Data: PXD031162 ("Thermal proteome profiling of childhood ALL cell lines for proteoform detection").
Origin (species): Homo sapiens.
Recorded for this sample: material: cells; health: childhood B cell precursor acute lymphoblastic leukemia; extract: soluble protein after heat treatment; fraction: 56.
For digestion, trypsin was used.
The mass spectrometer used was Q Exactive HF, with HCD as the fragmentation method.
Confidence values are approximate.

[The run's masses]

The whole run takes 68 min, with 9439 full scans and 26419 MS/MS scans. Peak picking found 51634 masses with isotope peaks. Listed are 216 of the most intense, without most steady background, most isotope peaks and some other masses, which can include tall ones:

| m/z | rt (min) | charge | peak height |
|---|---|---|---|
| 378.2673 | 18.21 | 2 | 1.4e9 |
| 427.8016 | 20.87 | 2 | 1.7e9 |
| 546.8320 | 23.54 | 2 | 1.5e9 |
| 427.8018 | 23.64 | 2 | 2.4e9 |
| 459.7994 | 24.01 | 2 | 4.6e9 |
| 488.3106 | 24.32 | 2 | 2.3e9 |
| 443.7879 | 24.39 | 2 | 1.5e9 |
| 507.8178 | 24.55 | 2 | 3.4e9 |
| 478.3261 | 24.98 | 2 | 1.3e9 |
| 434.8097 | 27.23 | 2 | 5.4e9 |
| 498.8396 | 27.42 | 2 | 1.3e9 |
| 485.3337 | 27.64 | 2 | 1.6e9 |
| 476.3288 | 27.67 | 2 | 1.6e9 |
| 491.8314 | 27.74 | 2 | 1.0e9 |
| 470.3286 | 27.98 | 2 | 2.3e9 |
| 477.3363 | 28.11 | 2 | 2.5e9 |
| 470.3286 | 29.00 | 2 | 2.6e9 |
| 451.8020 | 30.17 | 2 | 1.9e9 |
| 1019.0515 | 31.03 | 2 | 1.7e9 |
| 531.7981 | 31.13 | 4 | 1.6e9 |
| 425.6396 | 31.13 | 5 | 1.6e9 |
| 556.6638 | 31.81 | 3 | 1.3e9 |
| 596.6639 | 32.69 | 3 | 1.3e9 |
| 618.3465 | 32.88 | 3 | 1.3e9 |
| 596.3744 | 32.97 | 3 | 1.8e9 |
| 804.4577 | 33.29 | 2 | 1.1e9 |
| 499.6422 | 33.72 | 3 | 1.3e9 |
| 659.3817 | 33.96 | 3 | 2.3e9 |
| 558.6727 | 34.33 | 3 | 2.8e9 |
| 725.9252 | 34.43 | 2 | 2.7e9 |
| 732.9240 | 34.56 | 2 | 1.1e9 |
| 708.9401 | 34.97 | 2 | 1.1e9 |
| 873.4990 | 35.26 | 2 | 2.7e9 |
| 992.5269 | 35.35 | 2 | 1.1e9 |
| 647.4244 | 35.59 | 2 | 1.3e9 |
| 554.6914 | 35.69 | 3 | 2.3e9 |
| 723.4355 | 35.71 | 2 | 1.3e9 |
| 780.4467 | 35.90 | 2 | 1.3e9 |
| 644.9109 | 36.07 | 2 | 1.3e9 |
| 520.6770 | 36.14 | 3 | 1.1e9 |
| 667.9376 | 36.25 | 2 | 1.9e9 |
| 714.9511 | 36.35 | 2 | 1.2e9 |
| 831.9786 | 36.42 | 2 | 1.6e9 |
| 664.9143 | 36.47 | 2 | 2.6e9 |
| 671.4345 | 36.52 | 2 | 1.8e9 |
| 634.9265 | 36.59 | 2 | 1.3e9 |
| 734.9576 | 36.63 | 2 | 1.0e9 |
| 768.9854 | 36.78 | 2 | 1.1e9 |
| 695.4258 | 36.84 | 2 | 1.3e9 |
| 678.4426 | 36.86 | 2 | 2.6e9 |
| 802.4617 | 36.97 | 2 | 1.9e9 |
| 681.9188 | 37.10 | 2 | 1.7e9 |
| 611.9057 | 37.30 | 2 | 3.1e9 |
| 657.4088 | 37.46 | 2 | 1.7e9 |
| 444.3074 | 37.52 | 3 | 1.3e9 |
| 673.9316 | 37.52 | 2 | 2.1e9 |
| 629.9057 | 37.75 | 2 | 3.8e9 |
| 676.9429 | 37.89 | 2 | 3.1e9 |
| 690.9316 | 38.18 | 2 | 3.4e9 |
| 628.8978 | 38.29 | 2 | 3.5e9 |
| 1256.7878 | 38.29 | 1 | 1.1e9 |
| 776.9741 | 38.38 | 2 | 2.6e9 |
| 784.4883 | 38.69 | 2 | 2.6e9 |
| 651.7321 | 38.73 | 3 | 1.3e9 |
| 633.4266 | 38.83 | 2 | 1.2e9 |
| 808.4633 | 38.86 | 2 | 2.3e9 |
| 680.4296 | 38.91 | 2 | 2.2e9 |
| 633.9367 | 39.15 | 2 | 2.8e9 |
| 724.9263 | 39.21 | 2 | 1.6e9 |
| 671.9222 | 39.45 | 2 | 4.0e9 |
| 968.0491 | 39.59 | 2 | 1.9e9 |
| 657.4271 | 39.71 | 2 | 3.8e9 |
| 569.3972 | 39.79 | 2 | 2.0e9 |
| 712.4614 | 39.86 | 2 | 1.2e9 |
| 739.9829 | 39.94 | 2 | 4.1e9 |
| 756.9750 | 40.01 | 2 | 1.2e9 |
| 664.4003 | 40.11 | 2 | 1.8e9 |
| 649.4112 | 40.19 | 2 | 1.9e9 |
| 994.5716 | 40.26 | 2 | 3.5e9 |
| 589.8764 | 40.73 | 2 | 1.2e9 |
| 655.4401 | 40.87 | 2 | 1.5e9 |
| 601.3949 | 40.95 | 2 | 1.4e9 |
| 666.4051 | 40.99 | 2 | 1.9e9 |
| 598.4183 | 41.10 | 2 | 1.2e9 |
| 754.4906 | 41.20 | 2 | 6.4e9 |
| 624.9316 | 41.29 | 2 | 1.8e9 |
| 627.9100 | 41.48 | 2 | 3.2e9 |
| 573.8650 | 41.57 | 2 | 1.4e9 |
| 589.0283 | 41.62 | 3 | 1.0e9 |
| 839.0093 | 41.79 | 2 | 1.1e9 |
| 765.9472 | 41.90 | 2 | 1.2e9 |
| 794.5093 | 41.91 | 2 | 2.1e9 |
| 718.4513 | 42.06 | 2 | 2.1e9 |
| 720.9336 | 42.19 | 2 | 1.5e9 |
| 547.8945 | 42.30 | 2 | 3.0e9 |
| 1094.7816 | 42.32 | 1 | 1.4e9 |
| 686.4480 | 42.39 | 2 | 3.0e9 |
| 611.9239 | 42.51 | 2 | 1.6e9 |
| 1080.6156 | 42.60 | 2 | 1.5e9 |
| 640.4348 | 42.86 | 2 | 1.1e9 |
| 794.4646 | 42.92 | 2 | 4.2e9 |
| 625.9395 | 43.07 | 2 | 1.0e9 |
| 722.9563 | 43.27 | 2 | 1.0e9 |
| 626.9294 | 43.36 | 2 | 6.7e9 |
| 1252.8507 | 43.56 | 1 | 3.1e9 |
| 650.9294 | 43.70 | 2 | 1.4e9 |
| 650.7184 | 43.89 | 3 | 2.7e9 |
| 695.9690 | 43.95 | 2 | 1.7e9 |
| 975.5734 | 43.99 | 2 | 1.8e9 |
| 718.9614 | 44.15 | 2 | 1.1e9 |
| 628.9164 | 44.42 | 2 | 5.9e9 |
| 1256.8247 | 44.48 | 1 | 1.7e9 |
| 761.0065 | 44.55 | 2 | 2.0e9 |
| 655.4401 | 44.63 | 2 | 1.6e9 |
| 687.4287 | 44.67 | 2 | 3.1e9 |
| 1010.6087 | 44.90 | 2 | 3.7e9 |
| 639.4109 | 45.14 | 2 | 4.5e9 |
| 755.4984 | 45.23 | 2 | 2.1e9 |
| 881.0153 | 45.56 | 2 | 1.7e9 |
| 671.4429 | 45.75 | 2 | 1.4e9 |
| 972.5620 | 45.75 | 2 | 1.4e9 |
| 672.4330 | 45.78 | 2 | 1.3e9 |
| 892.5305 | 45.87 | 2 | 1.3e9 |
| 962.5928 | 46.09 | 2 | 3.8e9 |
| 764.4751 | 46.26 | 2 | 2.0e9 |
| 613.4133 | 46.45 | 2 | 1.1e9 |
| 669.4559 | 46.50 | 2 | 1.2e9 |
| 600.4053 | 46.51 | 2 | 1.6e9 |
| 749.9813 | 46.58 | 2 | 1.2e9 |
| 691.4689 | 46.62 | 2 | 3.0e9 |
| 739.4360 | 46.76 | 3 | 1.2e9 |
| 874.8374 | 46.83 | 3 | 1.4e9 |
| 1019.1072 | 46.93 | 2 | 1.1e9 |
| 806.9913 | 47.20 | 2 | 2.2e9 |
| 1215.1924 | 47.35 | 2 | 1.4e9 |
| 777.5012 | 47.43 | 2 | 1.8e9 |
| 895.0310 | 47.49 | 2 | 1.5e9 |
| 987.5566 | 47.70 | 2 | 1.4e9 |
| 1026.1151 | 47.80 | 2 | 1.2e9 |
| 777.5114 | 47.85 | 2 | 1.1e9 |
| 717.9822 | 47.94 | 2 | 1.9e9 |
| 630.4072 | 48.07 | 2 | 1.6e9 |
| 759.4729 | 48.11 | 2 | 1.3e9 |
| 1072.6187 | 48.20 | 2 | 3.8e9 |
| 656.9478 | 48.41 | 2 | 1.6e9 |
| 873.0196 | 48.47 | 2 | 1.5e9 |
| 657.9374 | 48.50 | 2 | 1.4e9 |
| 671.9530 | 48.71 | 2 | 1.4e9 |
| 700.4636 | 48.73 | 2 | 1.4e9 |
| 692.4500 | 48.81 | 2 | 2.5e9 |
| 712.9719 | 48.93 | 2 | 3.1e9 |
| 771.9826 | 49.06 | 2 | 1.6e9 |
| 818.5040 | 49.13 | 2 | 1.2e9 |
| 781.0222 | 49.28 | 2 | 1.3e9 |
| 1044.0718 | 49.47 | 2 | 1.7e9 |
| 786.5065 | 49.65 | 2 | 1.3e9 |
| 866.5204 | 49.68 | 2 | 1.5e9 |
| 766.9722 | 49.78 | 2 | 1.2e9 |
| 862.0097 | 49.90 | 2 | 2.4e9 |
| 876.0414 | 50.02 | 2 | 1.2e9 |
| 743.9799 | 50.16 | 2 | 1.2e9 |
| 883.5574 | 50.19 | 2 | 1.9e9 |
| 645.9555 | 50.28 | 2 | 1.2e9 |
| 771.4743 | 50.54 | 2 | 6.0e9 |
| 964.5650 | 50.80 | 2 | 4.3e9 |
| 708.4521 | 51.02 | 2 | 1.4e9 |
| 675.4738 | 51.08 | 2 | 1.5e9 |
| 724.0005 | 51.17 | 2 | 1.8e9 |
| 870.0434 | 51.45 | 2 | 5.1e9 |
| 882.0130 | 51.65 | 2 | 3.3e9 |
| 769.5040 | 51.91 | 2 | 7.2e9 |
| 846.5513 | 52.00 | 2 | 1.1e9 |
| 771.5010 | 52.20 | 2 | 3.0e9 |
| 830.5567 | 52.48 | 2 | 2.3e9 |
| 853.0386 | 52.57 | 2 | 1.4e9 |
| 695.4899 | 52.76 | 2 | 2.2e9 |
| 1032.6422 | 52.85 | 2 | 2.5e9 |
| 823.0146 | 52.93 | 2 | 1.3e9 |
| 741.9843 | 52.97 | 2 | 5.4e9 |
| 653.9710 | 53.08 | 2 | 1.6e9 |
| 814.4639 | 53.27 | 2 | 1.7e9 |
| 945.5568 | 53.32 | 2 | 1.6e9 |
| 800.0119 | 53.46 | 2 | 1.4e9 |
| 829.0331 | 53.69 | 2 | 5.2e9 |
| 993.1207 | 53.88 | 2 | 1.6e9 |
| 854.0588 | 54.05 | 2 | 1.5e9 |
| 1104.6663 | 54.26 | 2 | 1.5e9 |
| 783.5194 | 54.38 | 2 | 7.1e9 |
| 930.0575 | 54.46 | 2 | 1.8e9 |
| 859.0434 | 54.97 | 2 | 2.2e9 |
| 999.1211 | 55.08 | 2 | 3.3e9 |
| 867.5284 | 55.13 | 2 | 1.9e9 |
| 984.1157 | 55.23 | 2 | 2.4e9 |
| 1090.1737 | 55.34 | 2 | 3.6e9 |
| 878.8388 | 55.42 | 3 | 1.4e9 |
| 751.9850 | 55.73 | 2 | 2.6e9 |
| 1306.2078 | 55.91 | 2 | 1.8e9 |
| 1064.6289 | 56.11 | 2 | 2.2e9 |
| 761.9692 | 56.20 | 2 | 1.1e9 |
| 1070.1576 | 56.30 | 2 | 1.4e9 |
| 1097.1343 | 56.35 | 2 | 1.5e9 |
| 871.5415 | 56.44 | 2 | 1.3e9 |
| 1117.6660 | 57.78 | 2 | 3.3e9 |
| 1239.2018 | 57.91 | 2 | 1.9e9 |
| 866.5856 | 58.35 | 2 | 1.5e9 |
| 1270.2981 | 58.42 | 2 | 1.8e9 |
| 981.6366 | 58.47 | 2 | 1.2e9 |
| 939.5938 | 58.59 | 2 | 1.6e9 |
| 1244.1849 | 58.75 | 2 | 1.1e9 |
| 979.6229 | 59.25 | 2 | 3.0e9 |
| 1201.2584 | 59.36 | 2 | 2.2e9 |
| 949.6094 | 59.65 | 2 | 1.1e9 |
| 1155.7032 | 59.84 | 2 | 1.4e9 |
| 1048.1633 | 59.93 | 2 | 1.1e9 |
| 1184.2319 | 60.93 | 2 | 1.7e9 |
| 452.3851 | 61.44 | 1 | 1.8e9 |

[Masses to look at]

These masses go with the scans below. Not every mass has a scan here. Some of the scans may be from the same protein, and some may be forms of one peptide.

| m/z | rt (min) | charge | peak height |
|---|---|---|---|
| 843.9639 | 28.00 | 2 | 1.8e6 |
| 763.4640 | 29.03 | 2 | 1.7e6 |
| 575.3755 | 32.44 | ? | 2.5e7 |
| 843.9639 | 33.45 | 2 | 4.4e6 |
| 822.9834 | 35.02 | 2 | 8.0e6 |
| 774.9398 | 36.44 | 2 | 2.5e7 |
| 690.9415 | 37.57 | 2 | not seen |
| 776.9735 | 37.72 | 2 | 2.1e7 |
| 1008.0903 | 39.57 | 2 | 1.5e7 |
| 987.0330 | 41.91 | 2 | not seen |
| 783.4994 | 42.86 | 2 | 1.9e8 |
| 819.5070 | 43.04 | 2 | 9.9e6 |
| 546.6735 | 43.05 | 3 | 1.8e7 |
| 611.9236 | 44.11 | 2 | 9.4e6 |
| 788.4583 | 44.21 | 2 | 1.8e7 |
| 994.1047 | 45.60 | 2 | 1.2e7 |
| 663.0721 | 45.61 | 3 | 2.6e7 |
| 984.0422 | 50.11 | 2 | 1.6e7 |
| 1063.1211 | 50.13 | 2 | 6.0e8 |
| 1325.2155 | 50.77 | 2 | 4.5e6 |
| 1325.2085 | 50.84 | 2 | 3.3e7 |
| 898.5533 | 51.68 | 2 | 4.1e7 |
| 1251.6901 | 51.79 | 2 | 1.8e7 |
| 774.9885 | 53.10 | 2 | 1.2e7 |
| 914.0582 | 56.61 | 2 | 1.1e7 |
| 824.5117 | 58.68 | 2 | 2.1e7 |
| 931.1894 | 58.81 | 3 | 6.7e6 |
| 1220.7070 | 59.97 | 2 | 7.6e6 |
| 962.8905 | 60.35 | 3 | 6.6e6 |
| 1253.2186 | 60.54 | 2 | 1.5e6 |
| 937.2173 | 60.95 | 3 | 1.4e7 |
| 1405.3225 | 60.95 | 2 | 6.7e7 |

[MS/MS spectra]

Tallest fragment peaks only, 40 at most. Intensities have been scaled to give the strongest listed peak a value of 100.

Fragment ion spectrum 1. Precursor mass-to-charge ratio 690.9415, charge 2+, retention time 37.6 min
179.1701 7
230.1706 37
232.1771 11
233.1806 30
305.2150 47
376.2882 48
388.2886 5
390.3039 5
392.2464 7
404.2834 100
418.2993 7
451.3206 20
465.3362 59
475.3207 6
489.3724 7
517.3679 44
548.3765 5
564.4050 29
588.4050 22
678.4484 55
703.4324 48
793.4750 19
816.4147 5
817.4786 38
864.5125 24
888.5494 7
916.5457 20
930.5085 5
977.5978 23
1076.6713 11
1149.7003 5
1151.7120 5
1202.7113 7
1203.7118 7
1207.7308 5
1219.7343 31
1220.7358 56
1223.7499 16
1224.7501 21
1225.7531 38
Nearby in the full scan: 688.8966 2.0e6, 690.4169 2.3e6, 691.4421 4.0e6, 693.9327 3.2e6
What each peak is:
y(1)	451.3206
y(2)	564.4050
y(3)	678.4484
y(4)	793.4750
y(5)	864.5125
y(6)	977.5978
b(1)	404.2834
b(2)	517.3679
b(3)	588.4050
b(4)	703.4324
b(5)	817.4786
a(1)	376.2882
a(2)	489.3724
cleaved tag	305.2150
Rank 1: (tmtpro)-VLADNLK(tmtpro) [0.99]

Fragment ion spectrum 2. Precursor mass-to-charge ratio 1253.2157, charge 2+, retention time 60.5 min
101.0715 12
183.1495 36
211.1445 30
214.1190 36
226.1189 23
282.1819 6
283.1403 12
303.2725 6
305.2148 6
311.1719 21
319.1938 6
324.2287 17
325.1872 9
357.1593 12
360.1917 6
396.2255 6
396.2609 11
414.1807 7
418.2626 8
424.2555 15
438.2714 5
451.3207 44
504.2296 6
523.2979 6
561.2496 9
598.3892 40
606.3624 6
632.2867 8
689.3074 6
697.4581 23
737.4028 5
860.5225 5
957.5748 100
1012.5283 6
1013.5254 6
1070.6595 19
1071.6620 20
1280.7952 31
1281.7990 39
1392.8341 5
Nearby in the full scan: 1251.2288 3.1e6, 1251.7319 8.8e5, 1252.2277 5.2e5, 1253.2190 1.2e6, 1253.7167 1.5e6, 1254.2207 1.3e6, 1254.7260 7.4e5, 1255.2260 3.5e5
What each peak is:
y(1)	451.3207
y(2)	598.3892
y(3)	697.4581
y(4)	860.5225
y(5)	957.5748
y(6)	1070.6595
y(8)	1280.7952
b(2)	214.1190
b(3)	311.1719
b(4)	424.2555
a(4)	396.2609
internal PI-CO	183.1495
internal PI	211.1445
internal PQ	226.1189
internal GPQ	283.1403
internal PIL	324.2287
internal NPI	325.1872
internal PQM	357.1593
internal PYV	360.1917
internal LGPQ	396.2255
internal GPQM	414.1807
internal NPIL	438.2714
internal PQMF	504.2296
internal PILGPQ	606.3624
internal PQMFQ	632.2867
immonium Q	101.0715
cleaved tag	305.2148
y(6) isotope	1071.6620
y(8) isotope	1281.7990
Rank 1: VNPILGPQMFQPILPYVFK(tmtpro) [0.99]

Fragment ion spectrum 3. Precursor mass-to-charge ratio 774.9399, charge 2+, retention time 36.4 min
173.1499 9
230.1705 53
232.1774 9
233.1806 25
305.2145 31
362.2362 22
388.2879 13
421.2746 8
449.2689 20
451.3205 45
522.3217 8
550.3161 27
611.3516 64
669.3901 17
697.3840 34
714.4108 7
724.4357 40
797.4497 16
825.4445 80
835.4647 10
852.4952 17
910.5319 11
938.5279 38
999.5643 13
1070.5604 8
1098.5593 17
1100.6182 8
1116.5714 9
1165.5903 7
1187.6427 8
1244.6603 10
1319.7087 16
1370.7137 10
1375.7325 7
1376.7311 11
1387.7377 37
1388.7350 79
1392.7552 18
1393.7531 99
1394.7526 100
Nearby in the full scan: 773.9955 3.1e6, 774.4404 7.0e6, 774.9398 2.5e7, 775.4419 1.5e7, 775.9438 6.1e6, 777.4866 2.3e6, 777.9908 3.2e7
What each peak is:
y(1)	451.3205
y(2)	611.3516
y(3)	724.4357
y(4)	852.4952
y(5)	999.5643
y(6)	1100.6182
y(7)	1187.6427
b(1)	362.2362
b(2)	449.2689
b(3)	550.3161
b(4)	697.3840
b(5)	825.4445
b(6)	938.5279
b(7)	1098.5593
y(4)-NH3	835.4647
a(2)	421.2746
a(3)	522.3217
a(4)	669.3901
a(5)	797.4497
a(6)	910.5319
a(7)	1070.5604
cleaved tag	305.2145
Rank 1: (tmtpro)-GSTFQLC(cam)K(tmtpro) [0.99]

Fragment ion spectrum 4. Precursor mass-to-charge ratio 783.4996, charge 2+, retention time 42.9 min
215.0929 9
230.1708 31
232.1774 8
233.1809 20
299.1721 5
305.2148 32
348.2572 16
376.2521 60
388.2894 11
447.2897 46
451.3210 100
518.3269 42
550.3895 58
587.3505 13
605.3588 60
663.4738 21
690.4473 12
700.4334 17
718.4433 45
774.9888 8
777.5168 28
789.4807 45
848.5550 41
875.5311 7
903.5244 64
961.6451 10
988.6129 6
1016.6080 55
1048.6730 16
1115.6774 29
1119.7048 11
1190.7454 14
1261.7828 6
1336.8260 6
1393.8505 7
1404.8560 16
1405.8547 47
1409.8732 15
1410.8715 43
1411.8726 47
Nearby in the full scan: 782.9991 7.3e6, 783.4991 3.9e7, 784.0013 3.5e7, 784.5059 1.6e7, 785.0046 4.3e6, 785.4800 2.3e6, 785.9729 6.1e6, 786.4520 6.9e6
What each peak is:
y(1)	451.3210
y(2)	550.3895
y(3)	663.4738
y(4)	777.5168
y(5)	848.5550
y(6)	961.6451
y(7)	1048.6730
y(8)	1119.7048
y(9)	1190.7454
b(1)	376.2521
b(2)	447.2897
b(3)	518.3269
b(4)	605.3588
b(5)	718.4433
b(6)	789.4807
b(7)	903.5244
b(8)	1016.6080
b(9)	1115.6774
b(4)-H2O	587.3505
b(5)-H2O	700.4334
a(1)	348.2572
a(5)	690.4473
a(7)	875.5311
a(8)	988.6129
precursor-NH3²⁺	774.9888
internal IAN	299.1721
cleaved tag	305.2148
Rank 1: (tmtpro)-AAASIANIVK(tmtpro) [0.99]

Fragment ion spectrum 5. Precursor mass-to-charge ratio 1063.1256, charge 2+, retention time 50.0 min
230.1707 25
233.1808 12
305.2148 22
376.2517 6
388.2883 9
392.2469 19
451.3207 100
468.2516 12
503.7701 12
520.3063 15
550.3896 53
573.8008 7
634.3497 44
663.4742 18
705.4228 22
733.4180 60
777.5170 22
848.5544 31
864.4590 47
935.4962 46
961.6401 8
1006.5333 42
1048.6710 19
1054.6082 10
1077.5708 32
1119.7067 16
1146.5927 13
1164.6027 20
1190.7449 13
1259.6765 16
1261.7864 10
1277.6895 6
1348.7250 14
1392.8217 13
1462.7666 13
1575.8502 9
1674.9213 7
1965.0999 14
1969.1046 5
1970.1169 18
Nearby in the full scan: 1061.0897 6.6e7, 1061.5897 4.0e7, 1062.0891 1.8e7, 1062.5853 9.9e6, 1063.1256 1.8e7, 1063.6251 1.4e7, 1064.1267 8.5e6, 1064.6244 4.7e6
Relative to scan 4, this peptide measures about 559.25 Da heavier. Shared peaks include scan 4's y(2), y(3), y(4), y(5), y(6), y(7), y(8) and y(9). Shifted by that mass: that scan's b(1) to 935.4962 (b(6) here), b(2) to 1006.5333 (b(7) here), b(3) to 1077.5708 (b(8) here), b(4) to 1164.6027 (b(9) here), b(5) to 1277.6895 (b(10) here).
What each peak is:
y(1)	451.3207
y(2)	550.3896
y(3)	663.4742
y(4)	777.5170
y(5)	848.5544
y(6)	961.6401
y(7)	1048.6710
y(8)	1119.7067
y(9)	1190.7449
y(10)	1261.7864
y(11)	1392.8217
b(1)	392.2469
b(2)	520.3063
b(3)	634.3497
b(4)	733.4180
b(5)	864.4590
b(6)	935.4962
b(7)	1006.5333
b(8)	1077.5708
b(9)	1164.6027
b(10)	1277.6895
b(11)	1348.7250
b(12)	1462.7666
b(13)	1575.8502
b(14)	1674.9213
b(9)-H2O	1146.5927
b(10)-H2O	1259.6765
a(4)	705.4228
precursor-NH3²⁺	1054.6082
cleaved tag	305.2148
Rank 1: (tmtpro)-SQNVMAAASIANIVK(tmtpro) [0.99]

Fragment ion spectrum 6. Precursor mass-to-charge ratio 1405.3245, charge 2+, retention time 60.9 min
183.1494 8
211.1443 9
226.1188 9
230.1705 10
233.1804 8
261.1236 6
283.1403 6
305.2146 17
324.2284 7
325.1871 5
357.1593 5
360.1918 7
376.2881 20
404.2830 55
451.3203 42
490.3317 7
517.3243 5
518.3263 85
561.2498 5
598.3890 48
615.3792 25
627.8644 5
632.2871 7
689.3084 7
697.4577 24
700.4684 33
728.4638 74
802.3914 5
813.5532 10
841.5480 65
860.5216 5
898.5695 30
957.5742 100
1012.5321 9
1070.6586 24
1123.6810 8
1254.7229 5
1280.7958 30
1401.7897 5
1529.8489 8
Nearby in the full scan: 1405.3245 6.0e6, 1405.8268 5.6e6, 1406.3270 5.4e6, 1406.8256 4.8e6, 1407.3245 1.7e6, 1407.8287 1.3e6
Compared with scan 2, the neutral mass is about 304.22 Da heavier. Recurring here: that scan's y(1), y(2), y(3), y(4), y(5), y(6) and y(8). Moved by the same mass: scan 2's b(2) to 518.3263, b(3) to 615.3792, b(4) to 728.4638.
What each peak is:
y(1)	451.3203
y(2)	598.3890
y(3)	697.4577
y(4)	860.5216
y(5)	957.5742
y(6)	1070.6586
y(8)	1280.7958
b(1)	404.2830
b(2)	518.3263
b(3)	615.3792
b(4)	728.4638
b(5)	841.5480
b(6)	898.5695
b(8)	1123.6810
b(9)	1254.7229
b(10)	1401.7897
b(11)	1529.8489
a(1)	376.2881
a(2)	490.3317
a(4)	700.4684
a(5)	813.5532
internal PI-CO	183.1494
internal PI	211.1443
internal PQ	226.1188
internal PY	261.1236
internal GPQ	283.1403
internal PIL	324.2284
internal NPI	325.1871
internal PQM	357.1593
internal PYV	360.1918
internal PQMFQ	632.2871
cleaved tag	305.2146
Rank 1: (tmtpro)-VNPILGPQMFQPILPYVFK(tmtpro) [0.99]

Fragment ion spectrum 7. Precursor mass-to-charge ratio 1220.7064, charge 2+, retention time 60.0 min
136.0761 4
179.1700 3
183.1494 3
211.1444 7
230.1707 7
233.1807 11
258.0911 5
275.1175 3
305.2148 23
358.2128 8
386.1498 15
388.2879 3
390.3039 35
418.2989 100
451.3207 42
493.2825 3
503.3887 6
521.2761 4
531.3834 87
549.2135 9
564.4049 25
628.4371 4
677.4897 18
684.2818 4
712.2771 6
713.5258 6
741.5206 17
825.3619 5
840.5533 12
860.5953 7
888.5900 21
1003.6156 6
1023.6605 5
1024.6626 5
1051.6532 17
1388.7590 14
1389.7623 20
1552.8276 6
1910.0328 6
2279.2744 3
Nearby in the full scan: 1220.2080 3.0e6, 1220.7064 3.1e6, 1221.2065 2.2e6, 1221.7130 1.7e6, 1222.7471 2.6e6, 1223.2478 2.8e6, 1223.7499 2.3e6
What each peak is:
y(1)	451.3207
y(2)	564.4049
y(3)	677.4897
y(4)	840.5533
y(5)	1003.6156
y(8)	1388.7590
b(1)	418.2989
b(2)	531.3834
b(3)	628.4371
b(4)	741.5206
b(5)	888.5900
b(6)	1051.6532
a(1)	390.3039
a(2)	503.3887
a(4)	713.5258
a(5)	860.5953
a(6)	1023.6605
internal LP-CO	183.1494
internal LP	211.1444
internal PC(cam)	258.0911
internal PLF	358.2128
internal PC(cam)Q	386.1498
internal PLFY	521.2761
internal YPC(cam)Q	549.2135
internal PC(cam)QYY	712.2771
internal PC(cam)QYYL	825.3619
immonium Y	136.0761
cleaved tag	305.2148
a(6) isotope	1024.6626
y(8) isotope	1389.7623
Rank 1: (tmtpro)-ILPLFYPC(cam)QYYLLK(tmtpro) at M+1 [0.85]; another sequence or form [0.15]

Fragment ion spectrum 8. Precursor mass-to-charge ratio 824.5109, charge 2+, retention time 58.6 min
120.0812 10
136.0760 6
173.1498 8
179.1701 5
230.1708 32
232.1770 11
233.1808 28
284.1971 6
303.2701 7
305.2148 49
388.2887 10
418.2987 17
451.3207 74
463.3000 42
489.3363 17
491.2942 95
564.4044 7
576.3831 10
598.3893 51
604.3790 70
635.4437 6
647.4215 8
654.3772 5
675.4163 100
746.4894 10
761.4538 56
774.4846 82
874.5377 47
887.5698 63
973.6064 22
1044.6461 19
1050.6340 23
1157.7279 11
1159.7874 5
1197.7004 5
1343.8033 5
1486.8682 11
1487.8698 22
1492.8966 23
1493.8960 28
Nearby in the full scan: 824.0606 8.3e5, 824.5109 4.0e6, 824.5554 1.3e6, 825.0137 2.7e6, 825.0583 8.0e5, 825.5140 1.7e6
What each peak is:
y(1)	451.3207
y(2)	598.3893
y(3)	761.4538
y(4)	874.5377
y(5)	973.6064
y(6)	1044.6461
y(7)	1157.7279
b(1)	491.2942
b(2)	604.3790
b(3)	675.4163
b(4)	774.4846
b(5)	887.5698
b(6)	1050.6340
b(7)	1197.7004
a(1)	463.3000
a(2)	576.3831
a(3)	647.4215
a(4)	746.4894
internal LAV	284.1971
immonium F	120.0812
immonium Y	136.0760
cleaved tag	305.2148
Rank 1: (tmtpro)-WLAVLYFK(tmtpro) [0.99]

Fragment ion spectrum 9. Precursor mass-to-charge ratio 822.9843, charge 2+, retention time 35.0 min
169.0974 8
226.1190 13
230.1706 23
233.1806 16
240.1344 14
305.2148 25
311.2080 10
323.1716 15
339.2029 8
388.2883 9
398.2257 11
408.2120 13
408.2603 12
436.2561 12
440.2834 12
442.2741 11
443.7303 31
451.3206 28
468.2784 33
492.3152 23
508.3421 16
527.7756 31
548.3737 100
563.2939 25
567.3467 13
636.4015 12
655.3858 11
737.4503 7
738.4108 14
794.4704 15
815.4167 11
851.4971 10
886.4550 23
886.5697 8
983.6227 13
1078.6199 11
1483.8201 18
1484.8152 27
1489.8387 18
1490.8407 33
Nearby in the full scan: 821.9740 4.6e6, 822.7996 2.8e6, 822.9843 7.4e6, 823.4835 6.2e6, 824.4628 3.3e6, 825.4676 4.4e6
What each peak is:
y(1)	451.3206
y(2)	508.3421
y(4)	636.4015
y(5)	737.4503
y(6)	794.4704
y(9)	1078.6199
b(1)	468.2784
b(2)	567.3467
b(4)	738.4108
b(5)	851.4971
a(1)	440.2834
cleaved tag	305.2148
Rank 1: (tmtpro)-YVGNLGTGAGK(tmtpro) [0.99]

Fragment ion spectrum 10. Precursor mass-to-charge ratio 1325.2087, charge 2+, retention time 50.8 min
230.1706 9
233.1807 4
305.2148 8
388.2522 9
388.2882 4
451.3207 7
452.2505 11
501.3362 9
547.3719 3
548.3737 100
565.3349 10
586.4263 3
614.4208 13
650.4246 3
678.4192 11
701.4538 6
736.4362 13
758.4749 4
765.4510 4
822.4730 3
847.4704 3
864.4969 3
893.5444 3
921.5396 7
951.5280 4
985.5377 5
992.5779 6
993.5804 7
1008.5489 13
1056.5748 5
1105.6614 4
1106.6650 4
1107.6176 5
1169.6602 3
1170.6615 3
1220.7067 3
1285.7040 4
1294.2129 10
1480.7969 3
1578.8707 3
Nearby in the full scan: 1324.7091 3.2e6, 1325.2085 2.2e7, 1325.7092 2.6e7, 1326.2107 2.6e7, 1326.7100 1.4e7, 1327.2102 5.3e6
What each peak is:
y(1)	451.3207
y(2)	548.3737
y(4)	736.4362
y(5)	864.4969
y(6)	951.5280
y(7)	1008.5489
y(8)	1107.6176
b(1)	452.2505
b(2)	565.3349
b(3)	678.4192
b(4)	765.4510
b(5)	822.4730
b(6)	985.5377
b(7)	1056.5748
b(8)	1169.6602
y(5)-NH3	847.4704
b(2)-CH4SO	501.3362
b(3)-CH4SO	614.4208
b(4)-CH4SO	701.4538
b(5)-CH4SO	758.4749
b(6)-CH4SO	921.5396
b(7)-CH4SO	992.5779
b(8)-CH4SO	1105.6614
a(3)	650.4246
cleaved tag	305.2148
b(7)-CH4SO isotope	993.5804
b(8)-CH4SO isotope	1106.6650
b(8) isotope	1170.6615
Rank 1: (tmtpro)-M(ox)LISGYALNC(cam)VVGSQGMPK(tmtpro) [0.99]

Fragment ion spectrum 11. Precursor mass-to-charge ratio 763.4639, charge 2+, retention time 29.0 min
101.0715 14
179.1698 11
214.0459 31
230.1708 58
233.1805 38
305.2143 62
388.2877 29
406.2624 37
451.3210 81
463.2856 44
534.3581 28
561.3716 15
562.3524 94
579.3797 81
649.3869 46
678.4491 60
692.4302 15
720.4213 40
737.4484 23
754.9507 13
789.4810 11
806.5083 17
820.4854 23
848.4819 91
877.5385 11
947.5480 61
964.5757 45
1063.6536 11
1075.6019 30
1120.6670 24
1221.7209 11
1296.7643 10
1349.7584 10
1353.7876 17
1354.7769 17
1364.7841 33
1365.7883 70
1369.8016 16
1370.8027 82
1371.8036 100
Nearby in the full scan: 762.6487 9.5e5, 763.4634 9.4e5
What each peak is:
y(1)	451.3210
y(2)	579.3797
y(3)	678.4491
y(4)	806.5083
y(5)	877.5385
y(6)	964.5757
y(7)	1063.6536
y(8)	1120.6670
b(1)	406.2624
b(2)	463.2856
b(3)	562.3524
b(4)	649.3869
b(5)	720.4213
b(6)	848.4819
b(7)	947.5480
b(8)	1075.6019
y(2)-H2O	561.3716
y(4)-NH3	789.4810
a(3)	534.3581
a(5)	692.4302
a(6)	820.4854
precursor-NH3²⁺	754.9507
immonium Q	101.0715
cleaved tag	305.2143
Rank 1: (tmtpro)-TGVSAQVQK(tmtpro) [0.99]

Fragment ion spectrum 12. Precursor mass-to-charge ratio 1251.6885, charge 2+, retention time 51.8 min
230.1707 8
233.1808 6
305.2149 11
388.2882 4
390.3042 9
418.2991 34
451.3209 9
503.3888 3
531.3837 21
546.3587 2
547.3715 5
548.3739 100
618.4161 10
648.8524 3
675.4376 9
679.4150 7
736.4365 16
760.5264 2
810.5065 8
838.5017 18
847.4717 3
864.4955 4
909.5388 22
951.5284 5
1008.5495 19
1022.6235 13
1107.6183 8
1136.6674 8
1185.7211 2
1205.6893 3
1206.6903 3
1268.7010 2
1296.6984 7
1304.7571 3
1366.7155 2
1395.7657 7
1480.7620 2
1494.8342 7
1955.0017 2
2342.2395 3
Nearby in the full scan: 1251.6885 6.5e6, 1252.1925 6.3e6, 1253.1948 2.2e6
Relative to scan 10, the neutral mass is about 147.04 Da lighter. The peaks in common include scan 10's y(1), y(2), y(4), y(5), y(6), y(7) and y(8). Moved by the same mass: scan 10's b(2) to 418.2991 (b(1) here), b(3) to 531.3837 (b(2) here), b(4) to 618.4161 (b(3) here), b(5) to 675.4376 (b(4) here), b(6) to 838.5017 (b(5) here).
What each peak is:
y(1)	451.3209
y(2)	548.3739
y(3)	679.4150
y(4)	736.4365
y(5)	864.4955
y(6)	951.5284
y(7)	1008.5495
y(8)	1107.6183
y(9)	1206.6903
y(10)	1366.7155
y(11)	1480.7620
b(1)	418.2991
b(2)	531.3837
b(3)	618.4161
b(4)	675.4376
b(5)	838.5017
b(6)	909.5388
b(7)	1022.6235
b(8)	1136.6674
b(9)	1296.6984
b(10)	1395.7657
b(11)	1494.8342
b(16)	1955.0017
y(5)-NH3	847.4717
a(1)	390.3042
a(2)	503.3888
a(5)	810.5065
a(9)	1268.7010
cleaved tag	305.2149
Rank 1: (tmtpro)-LISGYALNC(cam)VVGSQGMPK(tmtpro) [0.99]

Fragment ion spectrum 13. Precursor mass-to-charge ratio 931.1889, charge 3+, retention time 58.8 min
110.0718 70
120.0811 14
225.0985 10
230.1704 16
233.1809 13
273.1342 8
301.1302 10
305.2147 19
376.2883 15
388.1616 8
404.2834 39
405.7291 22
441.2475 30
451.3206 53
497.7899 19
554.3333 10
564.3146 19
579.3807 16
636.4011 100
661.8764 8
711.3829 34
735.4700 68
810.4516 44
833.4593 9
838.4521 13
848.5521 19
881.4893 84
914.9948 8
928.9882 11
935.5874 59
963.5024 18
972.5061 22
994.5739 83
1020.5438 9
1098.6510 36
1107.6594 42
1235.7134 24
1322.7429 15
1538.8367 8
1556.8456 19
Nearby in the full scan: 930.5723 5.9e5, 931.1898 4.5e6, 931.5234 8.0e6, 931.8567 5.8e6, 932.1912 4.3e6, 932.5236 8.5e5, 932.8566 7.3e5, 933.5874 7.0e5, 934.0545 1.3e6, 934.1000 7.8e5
What each peak is:
y(1)	451.3206
y(2)	579.3807
y(3)	636.4011
y(4)	735.4700
y(5)	848.5521
y(6)	935.5874
y(7)	1098.6510
y(9)²⁺	661.8764
b(1)	404.2834
b(2)	564.3146
b(3)	711.3829
b(4)	810.4516
b(5)	881.4893
b(6)	994.5739
b(7)	1107.6594
b(8)	1235.7134
b(9)	1322.7429
b(11)	1556.8456
b(13)²⁺	928.9882
b(14)²⁺	972.5061
b(11)-H2O	1538.8367
b(12)-H2O²⁺	838.4521
b(14)-H2O²⁺	963.5024
b(15)-NH3²⁺	1020.5438
a(1)	376.2883
internal SH	225.0985
internal HY-CO	273.1342
internal HY	301.1302
internal SHY	388.1616
immonium H	110.0718
immonium F	120.0811
cleaved tag	305.2147
Rank 1: (tmtpro)-VC(cam)FVALIQSFSHYSIVGQK(tmtpro) [0.99]

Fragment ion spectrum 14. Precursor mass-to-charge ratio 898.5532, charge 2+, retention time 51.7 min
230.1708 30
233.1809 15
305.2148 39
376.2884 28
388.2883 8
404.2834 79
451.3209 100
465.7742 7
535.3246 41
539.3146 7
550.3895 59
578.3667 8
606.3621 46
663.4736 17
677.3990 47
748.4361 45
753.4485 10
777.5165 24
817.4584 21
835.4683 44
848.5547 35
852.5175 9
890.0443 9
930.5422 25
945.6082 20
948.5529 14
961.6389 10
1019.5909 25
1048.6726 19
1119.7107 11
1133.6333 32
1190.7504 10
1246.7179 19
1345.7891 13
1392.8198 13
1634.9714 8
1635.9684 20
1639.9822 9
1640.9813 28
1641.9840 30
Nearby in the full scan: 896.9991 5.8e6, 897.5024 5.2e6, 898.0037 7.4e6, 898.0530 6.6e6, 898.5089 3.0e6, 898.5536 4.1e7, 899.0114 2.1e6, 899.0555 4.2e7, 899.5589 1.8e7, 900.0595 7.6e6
Against scan 4, this peptide measures about 230.11 Da heavier. Shared peaks include that scan's y(2), y(3), y(4), y(5), y(6), y(7), y(8) and y(9). Shifted by that mass: scan 4's b(1) to 606.3621 (b(3) here), b(2) to 677.3990 (b(4) here), b(3) to 748.4361 (b(5) here), b(4) to 835.4683 (b(6) here), b(5) to 948.5529 (b(7) here).
What each peak is:
y(1)	451.3209
y(2)	550.3895
y(3)	663.4736
y(4)	777.5165
y(5)	848.5547
y(6)	961.6389
y(7)	1048.6726
y(8)	1119.7107
y(9)	1190.7504
y(11)	1392.8198
b(1)	404.2834
b(2)	535.3246
b(3)	606.3621
b(4)	677.3990
b(5)	748.4361
b(6)	835.4683
b(7)	948.5529
b(8)	1019.5909
b(9)	1133.6333
b(10)	1246.7179
b(11)	1345.7891
b(6)-H2O	817.4584
b(7)-H2O	930.5422
a(1)	376.2884
a(3)	578.3667
precursor-NH3²⁺	890.0443
cleaved tag	305.2148
Rank 1: (tmtpro)-VMAAASIANIVK(tmtpro) [0.99]

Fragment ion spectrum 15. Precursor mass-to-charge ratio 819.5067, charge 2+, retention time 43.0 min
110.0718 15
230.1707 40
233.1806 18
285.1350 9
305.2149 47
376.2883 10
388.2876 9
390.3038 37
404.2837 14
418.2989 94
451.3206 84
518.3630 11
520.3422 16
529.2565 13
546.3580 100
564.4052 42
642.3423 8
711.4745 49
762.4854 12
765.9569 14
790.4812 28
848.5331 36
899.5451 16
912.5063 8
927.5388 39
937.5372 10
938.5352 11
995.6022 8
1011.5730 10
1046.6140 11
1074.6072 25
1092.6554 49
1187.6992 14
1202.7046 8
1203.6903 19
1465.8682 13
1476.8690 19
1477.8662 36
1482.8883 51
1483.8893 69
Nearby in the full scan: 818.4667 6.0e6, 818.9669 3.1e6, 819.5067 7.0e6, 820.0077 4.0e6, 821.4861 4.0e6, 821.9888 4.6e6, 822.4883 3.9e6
What each peak is:
y(1)	451.3206
y(2)	564.4052
y(3)	711.4745
y(4)	848.5331
y(5)	995.6022
y(6)	1092.6554
b(1)	418.2989
b(2)	546.3580
b(4)	790.4812
b(5)	927.5388
b(6)	1074.6072
b(7)	1187.6992
y(7)-NH3	1203.6903
a(1)	390.3038
a(2)	518.3630
a(4)	762.4854
a(5)	899.5451
a(6)	1046.6140
internal FH	285.1350
internal PFHF	529.2565
internal PFHFI	642.3423
immonium H	110.0718
cleaved tag	305.2149
Rank 1: (tmtpro)-IQPFHFIK(tmtpro) [0.99]

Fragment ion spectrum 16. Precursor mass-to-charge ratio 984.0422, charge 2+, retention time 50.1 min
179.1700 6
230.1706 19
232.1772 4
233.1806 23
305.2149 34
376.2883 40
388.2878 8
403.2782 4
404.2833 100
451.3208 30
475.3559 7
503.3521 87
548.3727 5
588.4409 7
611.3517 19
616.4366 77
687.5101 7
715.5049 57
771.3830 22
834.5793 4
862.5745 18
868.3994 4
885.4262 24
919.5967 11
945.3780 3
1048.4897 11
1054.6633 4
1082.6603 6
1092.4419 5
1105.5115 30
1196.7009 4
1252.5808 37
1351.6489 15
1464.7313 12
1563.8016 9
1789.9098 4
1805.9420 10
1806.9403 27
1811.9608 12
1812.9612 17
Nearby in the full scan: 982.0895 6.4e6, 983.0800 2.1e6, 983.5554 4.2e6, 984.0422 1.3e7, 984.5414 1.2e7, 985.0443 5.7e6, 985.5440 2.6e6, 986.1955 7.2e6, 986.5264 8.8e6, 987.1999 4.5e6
What each peak is:
y(1)	451.3208
y(2)	611.3517
y(3)	771.3830
y(4)	885.4262
y(5)	1048.4897
y(6)	1105.5115
y(7)	1252.5808
y(8)	1351.6489
y(9)	1464.7313
y(10)	1563.8016
b(1)	404.2833
b(2)	503.3521
b(3)	616.4366
b(4)	715.5049
b(5)	862.5745
b(6)	919.5967
b(7)	1082.6603
b(8)	1196.7009
y(4)-NH3	868.3994
a(1)	376.2883
a(2)	475.3559
a(3)	588.4409
a(4)	687.5101
a(5)	834.5793
a(7)	1054.6633
cleaved tag	305.2149
Rank 1: (tmtpro)-VVLVFGYNC(cam)C(cam)K(tmtpro) [0.99]

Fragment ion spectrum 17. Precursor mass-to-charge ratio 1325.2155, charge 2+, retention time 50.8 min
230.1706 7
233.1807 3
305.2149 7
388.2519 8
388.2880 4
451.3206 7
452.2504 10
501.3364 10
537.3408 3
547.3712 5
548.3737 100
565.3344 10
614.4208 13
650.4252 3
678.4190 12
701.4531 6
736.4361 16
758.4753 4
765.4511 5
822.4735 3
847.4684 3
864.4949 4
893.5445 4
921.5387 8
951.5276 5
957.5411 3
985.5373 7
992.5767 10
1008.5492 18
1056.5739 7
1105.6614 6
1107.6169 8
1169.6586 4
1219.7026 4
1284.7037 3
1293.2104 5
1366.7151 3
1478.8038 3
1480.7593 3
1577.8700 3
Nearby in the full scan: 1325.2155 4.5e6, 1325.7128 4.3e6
Same precursor as scan 10 and at about the same time. Recurring here: that scan's b(8), y(1), y(2), y(4), y(5), y(6), y(7) and y(8).
What each peak is:
y(1)	451.3206
y(2)	548.3737
y(4)	736.4361
y(5)	864.4949
y(6)	951.5276
y(7)	1008.5492
y(8)	1107.6169
y(10)	1366.7151
y(11)	1480.7593
b(1)	452.2504
b(2)	565.3344
b(3)	678.4190
b(4)	765.4511
b(5)	822.4735
b(6)	985.5373
b(7)	1056.5739
b(8)	1169.6586
y(5)-NH3	847.4684
b(2)-CH4SO	501.3364
b(3)-CH4SO	614.4208
b(4)-CH4SO	701.4531
b(5)-CH4SO	758.4753
b(6)-CH4SO	921.5387
b(7)-CH4SO	992.5767
b(8)-CH4SO	1105.6614
b(9)-CH4SO	1219.7026
b(11)-CH4SO	1478.8038
b(12)-CH4SO	1577.8700
a(2)	537.3408
a(3)	650.4252
a(6)	957.5411
precursor-CH4SO²⁺	1293.2104
cleaved tag	305.2149
Rank 1: (tmtpro)-M(ox)LISGYALNC(cam)VVGSQGMPK(tmtpro) [0.99]

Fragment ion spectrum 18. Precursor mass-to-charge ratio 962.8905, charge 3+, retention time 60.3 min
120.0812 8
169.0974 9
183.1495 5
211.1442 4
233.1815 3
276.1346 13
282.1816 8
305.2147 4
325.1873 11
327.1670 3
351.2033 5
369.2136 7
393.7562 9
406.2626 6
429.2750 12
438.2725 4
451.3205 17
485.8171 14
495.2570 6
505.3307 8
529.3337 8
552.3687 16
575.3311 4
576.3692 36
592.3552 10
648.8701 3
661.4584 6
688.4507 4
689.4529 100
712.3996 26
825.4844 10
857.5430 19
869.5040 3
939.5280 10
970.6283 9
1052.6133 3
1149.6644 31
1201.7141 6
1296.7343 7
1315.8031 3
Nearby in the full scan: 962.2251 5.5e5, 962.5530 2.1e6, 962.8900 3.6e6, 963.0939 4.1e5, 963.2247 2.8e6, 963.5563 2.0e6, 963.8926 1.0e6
What each peak is:
y(1)	451.3205
y(2)	552.3687
y(3)	712.3996
y(4)	825.4844
y(5)	939.5280
y(6)	1052.6133
y(7)	1149.6644
y(7)²⁺	575.3311
y(8)	1296.7343
y(8)²⁺	648.8701
b(1)	406.2626
b(2)	505.3307
b(3)	576.3692
b(4)	689.4529
b(6)	857.5430
b(7)	970.6283
b(10)	1201.7141
a(4)	661.4584
internal PA	169.0974
internal IP-CO	183.1495
internal IP	211.1442
internal FQ	276.1346
internal AIP	282.1816
internal PLN	325.1873
internal PALS	369.2136
internal PLNL	438.2725
immonium F	120.0812
cleaved tag	305.2147
Rank 1: (tmtpro)-TVAIPALSSGIFQFPLNLC(cam)TK(tmtpro) at M+1 [0.99]

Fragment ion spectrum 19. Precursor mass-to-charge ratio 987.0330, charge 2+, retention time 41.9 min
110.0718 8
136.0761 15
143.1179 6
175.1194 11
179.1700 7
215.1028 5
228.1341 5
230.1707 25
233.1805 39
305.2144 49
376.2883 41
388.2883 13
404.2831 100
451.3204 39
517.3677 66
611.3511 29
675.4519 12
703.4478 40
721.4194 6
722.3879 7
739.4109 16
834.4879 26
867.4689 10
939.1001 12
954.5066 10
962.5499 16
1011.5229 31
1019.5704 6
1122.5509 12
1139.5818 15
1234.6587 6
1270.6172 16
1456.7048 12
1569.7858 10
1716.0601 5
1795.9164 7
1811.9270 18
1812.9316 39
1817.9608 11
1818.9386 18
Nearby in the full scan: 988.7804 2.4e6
What each peak is:
y(1)	451.3204
y(2)	611.3511
y(3)	739.4109
y(4)	867.4689
y(5)	954.5066
y(6)	1011.5229
y(7)	1139.5818
y(8)	1270.6172
y(9)	1456.7048
y(10)	1569.7858
b(1)	404.2831
b(2)	517.3677
b(3)	703.4478
b(4)	834.4879
b(5)	962.5499
b(6)	1019.5704
b(8)	1234.6587
y(3)-NH3	722.3879
y(7)-NH3	1122.5509
a(1)	376.2883
a(3)	675.4519
cleaved tag	305.2144
Rank 1: (tmtpro)-VLWMQGSQQC(cam)K(tmtpro) [0.99]

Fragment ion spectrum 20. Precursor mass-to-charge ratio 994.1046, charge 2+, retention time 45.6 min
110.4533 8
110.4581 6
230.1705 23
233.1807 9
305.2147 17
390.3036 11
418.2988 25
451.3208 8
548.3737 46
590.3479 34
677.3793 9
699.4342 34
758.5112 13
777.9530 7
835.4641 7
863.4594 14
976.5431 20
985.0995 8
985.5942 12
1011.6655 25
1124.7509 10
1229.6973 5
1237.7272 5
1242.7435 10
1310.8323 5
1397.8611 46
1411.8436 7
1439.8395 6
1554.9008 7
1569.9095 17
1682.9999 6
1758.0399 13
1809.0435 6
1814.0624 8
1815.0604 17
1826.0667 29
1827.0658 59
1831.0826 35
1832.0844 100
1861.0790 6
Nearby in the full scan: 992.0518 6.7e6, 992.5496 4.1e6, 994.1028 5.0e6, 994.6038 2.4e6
What each peak is:
y(1)	451.3208
y(2)	548.3737
y(4)	758.5112
y(6)	1011.6655
y(7)	1124.7509
y(8)	1310.8323
y(9)	1397.8611
y(9)²⁺	699.4342
y(11)	1569.9095
b(1)	418.2988
b(3)	590.3479
b(4)	677.3793
b(5)	863.4594
b(6)	976.5431
b(8)	1229.6973
b(10)	1439.8395
a(1)	390.3036
a(5)	835.4641
a(10)	1411.8436
precursor-H2O²⁺	985.0995
precursor-NH3²⁺	985.5942
cleaved tag	305.2147
Rank 1: (tmtpro)-LGDSWLPRPIPK(tmtpro) [0.99]

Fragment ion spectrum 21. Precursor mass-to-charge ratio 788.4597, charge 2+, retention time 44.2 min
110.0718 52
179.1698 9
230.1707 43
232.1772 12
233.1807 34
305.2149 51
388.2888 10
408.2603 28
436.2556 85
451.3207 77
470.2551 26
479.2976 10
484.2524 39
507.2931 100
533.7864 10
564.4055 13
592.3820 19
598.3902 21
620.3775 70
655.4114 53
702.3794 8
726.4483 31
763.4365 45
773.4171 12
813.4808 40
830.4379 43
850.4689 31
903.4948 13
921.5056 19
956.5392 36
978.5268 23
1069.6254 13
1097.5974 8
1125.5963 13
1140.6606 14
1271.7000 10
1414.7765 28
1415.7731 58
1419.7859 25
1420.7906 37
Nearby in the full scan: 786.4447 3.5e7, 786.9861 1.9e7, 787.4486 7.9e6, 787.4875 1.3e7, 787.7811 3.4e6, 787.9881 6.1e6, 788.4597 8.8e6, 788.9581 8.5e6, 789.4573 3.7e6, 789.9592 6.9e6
What each peak is:
y(1)	451.3207
y(2)	598.3902
y(3)	655.4114
y(4)	726.4483
y(5)	813.4808
y(6)	956.5392
y(7)	1069.6254
y(8)	1140.6606
b(1)	436.2556
b(2)	507.2931
b(3)	620.3775
b(4)	763.4365
b(5)	850.4689
b(6)	921.5056
b(7)	978.5268
b(8)	1125.5963
y(6)-NH3²⁺	470.2551
b(6)-H2O	903.4948
a(1)	408.2603
a(2)	479.2976
a(3)	592.3820
a(8)	1097.5974
cleaved tag	305.2149
Rank 1: (tmtpro)-MAIE(me)SAGFK(tmtpro) [0.90]

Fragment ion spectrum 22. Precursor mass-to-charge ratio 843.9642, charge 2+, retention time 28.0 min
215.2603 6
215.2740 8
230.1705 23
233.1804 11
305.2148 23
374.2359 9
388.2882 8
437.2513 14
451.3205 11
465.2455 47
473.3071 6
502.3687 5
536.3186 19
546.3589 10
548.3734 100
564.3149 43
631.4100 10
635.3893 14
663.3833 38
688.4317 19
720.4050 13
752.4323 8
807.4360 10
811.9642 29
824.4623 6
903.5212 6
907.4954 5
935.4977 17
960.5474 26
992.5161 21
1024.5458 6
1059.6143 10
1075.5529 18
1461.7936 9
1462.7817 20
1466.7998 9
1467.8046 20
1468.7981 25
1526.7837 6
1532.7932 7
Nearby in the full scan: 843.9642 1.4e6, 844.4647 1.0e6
What each peak is:
y(1)	451.3205
y(2)	548.3734
y(4)	752.4323
y(7)	1024.5458
b(1)	465.2455
b(2)	564.3149
b(3)	663.3833
b(4)	720.4050
b(5)	807.4360
b(6)	935.4977
b(7)	992.5161
y(3)-CH4SO	631.4100
y(4)-CH4SO	688.4317
y(6)-CH4SO	903.5212
y(7)-CH4SO	960.5474
y(8)-CH4SO	1059.6143
b(8)-CH4SO	1075.5529
a(1)	437.2513
a(2)	536.3186
a(3)	635.3893
a(6)	907.4954
precursor-CH4SO²⁺	811.9642
cleaved tag	305.2148
Rank 1: (tmtpro)-C(cam)VVGSQGM(ox)PK(tmtpro) [0.99]

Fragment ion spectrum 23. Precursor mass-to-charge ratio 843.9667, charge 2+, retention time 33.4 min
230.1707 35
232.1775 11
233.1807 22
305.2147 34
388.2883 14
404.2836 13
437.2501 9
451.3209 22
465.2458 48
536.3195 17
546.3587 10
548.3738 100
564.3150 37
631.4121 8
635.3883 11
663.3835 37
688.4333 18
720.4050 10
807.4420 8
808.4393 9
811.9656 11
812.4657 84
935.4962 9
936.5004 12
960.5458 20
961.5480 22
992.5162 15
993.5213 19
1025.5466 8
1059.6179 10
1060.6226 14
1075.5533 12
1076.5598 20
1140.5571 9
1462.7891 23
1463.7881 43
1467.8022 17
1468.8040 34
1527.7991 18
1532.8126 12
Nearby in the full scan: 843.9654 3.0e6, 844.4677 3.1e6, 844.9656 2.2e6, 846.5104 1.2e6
The same precursor as scan 22, but 5 min later. Recurring here: that scan's b(2), b(3), b(4), b(5), b(6), b(7), y(1) and y(2).
What each peak is:
y(1)	451.3209
y(2)	548.3738
b(1)	465.2458
b(2)	564.3150
b(3)	663.3835
b(4)	720.4050
b(5)	807.4420
b(6)	935.4962
b(7)	992.5162
y(3)-CH4SO	631.4121
y(4)-CH4SO	688.4333
y(7)-CH4SO	960.5458
y(8)-CH4SO	1059.6179
b(8)-CH4SO	1075.5533
a(1)	437.2501
a(2)	536.3195
a(3)	635.3883
precursor-CH4SO²⁺	811.9656
cleaved tag	305.2147
y(7)-CH4SO isotope	961.5480
Rank 1: (tmtpro)-C(cam)VVGSQGM(ox)PK(tmtpro) [0.99]

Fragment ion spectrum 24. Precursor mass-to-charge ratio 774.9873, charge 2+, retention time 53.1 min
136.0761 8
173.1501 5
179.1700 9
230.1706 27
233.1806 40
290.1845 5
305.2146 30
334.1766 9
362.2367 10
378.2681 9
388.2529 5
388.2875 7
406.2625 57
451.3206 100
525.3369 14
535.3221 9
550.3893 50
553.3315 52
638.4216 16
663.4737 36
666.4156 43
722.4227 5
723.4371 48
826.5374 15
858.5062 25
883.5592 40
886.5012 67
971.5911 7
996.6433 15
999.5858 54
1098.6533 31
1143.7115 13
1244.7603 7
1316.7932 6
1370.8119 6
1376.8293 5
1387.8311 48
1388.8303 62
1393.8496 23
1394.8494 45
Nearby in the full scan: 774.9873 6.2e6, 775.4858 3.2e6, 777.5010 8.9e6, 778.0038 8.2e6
What each peak is:
y(1)	451.3206
y(2)	550.3893
y(3)	663.4737
y(4)	826.5374
y(5)	883.5592
y(6)	996.6433
y(7)	1143.7115
b(1)	406.2625
b(2)	553.3315
b(3)	666.4156
b(4)	723.4371
b(5)	886.5012
b(6)	999.5858
b(7)	1098.6533
b(2)-H2O	535.3221
a(1)	378.2681
a(2)	525.3369
a(3)	638.4216
a(5)	858.5062
a(6)	971.5911
internal LGY	334.1766
immonium Y	136.0761
cleaved tag	305.2146
Rank 1: (tmtpro)-TFLGYLVK(tmtpro) [0.99]

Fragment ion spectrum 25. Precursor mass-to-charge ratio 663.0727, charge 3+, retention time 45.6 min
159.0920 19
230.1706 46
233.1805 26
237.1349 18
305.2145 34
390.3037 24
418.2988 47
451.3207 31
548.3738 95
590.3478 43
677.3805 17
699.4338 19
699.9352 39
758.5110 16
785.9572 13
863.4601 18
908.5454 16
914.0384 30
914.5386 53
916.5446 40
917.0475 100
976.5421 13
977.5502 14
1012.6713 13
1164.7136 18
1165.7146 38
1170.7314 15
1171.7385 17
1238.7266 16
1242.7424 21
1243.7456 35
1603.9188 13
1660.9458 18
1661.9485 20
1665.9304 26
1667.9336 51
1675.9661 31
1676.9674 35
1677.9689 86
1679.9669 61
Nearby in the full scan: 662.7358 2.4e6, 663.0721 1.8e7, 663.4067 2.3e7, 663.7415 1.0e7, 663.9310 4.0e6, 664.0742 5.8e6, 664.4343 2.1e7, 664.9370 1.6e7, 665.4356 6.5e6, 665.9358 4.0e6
Same neutral mass as scan 20, in a different charge state and at about the same time. The peaks in common include scan 20's b(3), b(4), b(5), b(6), y(1), y(2), y(4) and y(9)²⁺.
What each peak is:
y(1)	451.3207
y(2)	548.3738
y(4)	758.5110
y(9)²⁺	699.4338
b(1)	418.2988
b(3)	590.3478
b(4)	677.3805
b(5)	863.4601
b(6)	976.5421
a(1)	390.3037
immonium W	159.0920
cleaved tag	305.2145
b(6) isotope	977.5502
Rank 1: (tmtpro)-LGDSWLPRPIPK(tmtpro) [0.99]

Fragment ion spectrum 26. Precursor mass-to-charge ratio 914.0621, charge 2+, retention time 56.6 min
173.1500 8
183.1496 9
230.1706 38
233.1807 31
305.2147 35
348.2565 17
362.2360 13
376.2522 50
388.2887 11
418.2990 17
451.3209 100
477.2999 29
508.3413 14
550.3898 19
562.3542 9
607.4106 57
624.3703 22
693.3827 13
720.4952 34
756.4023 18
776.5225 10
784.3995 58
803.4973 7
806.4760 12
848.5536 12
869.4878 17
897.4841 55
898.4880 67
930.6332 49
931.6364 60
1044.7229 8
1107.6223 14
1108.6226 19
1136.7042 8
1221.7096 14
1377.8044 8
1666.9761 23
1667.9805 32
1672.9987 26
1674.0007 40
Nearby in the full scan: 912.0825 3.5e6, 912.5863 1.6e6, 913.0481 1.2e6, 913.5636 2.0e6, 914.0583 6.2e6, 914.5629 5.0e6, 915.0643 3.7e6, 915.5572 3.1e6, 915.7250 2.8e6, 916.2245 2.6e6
What each peak is:
y(1)	451.3209
y(2)	550.3898
y(3)	607.4106
y(4)	720.4952
y(6)	930.6332
b(1)	376.2522
b(2)	477.2999
b(3)	624.3703
b(4)	784.3995
b(5)	897.4841
b(7)	1107.6223
a(1)	348.2565
a(4)	756.4023
a(5)	869.4878
cleaved tag	305.2147
b(7) isotope	1108.6226
Rank 1: (tmtpro)-ATFC(cam)LPILGVK(tmtpro) [0.99]

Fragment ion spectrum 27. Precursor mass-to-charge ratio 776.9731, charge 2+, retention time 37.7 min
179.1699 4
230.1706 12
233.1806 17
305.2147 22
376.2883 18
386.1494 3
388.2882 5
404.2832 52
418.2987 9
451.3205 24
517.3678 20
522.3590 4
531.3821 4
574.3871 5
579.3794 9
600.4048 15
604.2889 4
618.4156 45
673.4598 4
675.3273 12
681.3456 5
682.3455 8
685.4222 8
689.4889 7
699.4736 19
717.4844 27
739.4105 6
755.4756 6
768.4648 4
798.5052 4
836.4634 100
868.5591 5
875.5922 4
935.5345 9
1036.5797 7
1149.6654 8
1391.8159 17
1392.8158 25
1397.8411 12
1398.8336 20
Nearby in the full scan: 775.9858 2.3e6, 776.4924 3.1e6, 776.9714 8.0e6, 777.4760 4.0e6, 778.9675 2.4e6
What each peak is:
y(1)	451.3205
y(2)	579.3794
y(3)	739.4105
y(4)	836.4634
y(5)	935.5345
y(6)	1036.5797
y(7)	1149.6654
b(1)	404.2832
b(2)	517.3678
b(3)	618.4156
b(4)	717.4844
b(3)-H2O	600.4048
b(4)-H2O	699.4736
a(1)	376.2883
a(4)	689.4889
precursor-NH3²⁺	768.4648
internal PC(cam)Q	386.1494
cleaved tag	305.2147
Rank 1: (tmtpro)-VLTVPC(cam)QK(tmtpro) [0.99]

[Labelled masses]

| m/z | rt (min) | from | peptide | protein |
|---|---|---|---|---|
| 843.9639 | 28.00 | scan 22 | (tmtpro)-C(cam)VVGSQGM(ox)PK(tmtpro) | TCP1 |
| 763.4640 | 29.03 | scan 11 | (tmtpro)-TGVSAQVQK(tmtpro) | CAPN1 |
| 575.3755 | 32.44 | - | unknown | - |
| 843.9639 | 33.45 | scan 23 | (tmtpro)-C(cam)VVGSQGM(ox)PK(tmtpro) | TCP1 |
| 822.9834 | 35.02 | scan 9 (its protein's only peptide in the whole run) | (tmtpro)-YVGNLGTGAGK(tmtpro) | SRSF7 (rests on one peptide) |
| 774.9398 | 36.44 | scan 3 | (tmtpro)-GSTFQLC(cam)K(tmtpro) | CBL (or a close relative) |
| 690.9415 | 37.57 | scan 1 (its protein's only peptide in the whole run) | (tmtpro)-VLADNLK(tmtpro) | GOLGB1 (or a close relative) (rests on one peptide) |
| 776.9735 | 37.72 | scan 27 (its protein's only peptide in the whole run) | (tmtpro)-VLTVPC(cam)QK(tmtpro) | SYK (rests on one peptide) |
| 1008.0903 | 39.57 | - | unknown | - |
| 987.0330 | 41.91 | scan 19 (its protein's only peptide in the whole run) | (tmtpro)-VLWMQGSQQC(cam)K(tmtpro) | TXNIP (rests on one peptide) |
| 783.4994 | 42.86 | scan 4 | (tmtpro)-AAASIANIVK(tmtpro) | TCP1 |
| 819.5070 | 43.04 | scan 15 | (tmtpro)-IQPFHFIK(tmtpro) | FBXO22 |
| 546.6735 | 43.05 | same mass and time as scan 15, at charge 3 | (tmtpro)-IQPFHFIK(tmtpro) | FBXO22 |
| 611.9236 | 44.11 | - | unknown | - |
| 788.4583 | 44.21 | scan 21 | (tmtpro)-MAIE(me)SAGFK(tmtpro) | CAPN1 |
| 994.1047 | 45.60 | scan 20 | (tmtpro)-LGDSWLPRPIPK(tmtpro) | CBL |
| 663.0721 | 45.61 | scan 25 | (tmtpro)-LGDSWLPRPIPK(tmtpro) | CBL |
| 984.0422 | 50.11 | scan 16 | (tmtpro)-VVLVFGYNC(cam)C(cam)K(tmtpro) | FBXO22 |
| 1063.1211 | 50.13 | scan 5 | (tmtpro)-SQNVMAAASIANIVK(tmtpro) | TCP1 |
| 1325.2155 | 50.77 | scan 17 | (tmtpro)-M(ox)LISGYALNC(cam)VVGSQGMPK(tmtpro) | TCP1 |
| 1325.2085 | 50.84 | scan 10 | (tmtpro)-M(ox)LISGYALNC(cam)VVGSQGMPK(tmtpro) | TCP1 |
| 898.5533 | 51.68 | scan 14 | (tmtpro)-VMAAASIANIVK(tmtpro) | TCP1 |
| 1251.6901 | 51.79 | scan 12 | (tmtpro)-LISGYALNC(cam)VVGSQGMPK(tmtpro) | TCP1 |
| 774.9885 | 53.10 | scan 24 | (tmtpro)-TFLGYLVK(tmtpro) | EPG5 |
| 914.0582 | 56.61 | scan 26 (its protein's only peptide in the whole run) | (tmtpro)-ATFC(cam)LPILGVK(tmtpro) | NSA2 (rests on one peptide) |
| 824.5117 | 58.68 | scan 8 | (tmtpro)-WLAVLYFK(tmtpro) | IPO11 |
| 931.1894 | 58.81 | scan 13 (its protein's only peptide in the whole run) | (tmtpro)-VC(cam)FVALIQSFSHYSIVGQK(tmtpro) | ELP6 (rests on one peptide) |
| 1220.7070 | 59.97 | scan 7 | (tmtpro)-ILPLFYPC(cam)QYYLLK(tmtpro) at M+1 | EPG5 |
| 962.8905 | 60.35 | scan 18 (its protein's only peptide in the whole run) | (tmtpro)-TVAIPALSSGIFQFPLNLC(cam)TK(tmtpro) at M+1 | PARP9 (rests on one peptide) |
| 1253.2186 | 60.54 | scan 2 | VNPILGPQMFQPILPYVFK(tmtpro) | IPO11 |
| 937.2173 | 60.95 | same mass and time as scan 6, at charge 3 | (tmtpro)-VNPILGPQMFQPILPYVFK(tmtpro) | IPO11 |
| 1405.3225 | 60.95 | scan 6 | (tmtpro)-VNPILGPQMFQPILPYVFK(tmtpro) | IPO11 |

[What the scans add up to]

- Scans 2, 6 and 8: 2 peptides of Importin-11 (IPO11, Q9UI26). These scans cover residues 60-67 and 758-776 of its 975 residues.
- Scans 3, 20 and 25: 2 peptides of E3 ubiquitin-protein ligase CBL (CBL, P22681). These scans cover residues 375-382 and 586-597 of its 906 residues. 1 of the peptides could also come from a close relative.
- Scans 4, 5, 10, 12, 14, 17, 22 and 23: 6 peptides of T-complex protein 1 subunit alpha (TCP1, P17987). These scans cover residues 19-33 and 209-227 of its 556 residues.
- Scans 7 and 24: 2 peptides of Ectopic P granules protein 5 homolog (EPG5, Q9HCE0). These scans cover residues 1064-1077 and 1929-1936 of its 2579 residues.
- Scans 11 and 21: 2 peptides of Calpain-1 catalytic subunit (CAPN1, P07384). These scans cover residues 12-20 and 642-650 of its 714 residues.
- Scans 15 and 16: 2 peptides of F-box only protein 22 (FBXO22, Q8NEZ5). These scans cover residues 187-194 and 219-229 of its 403 residues.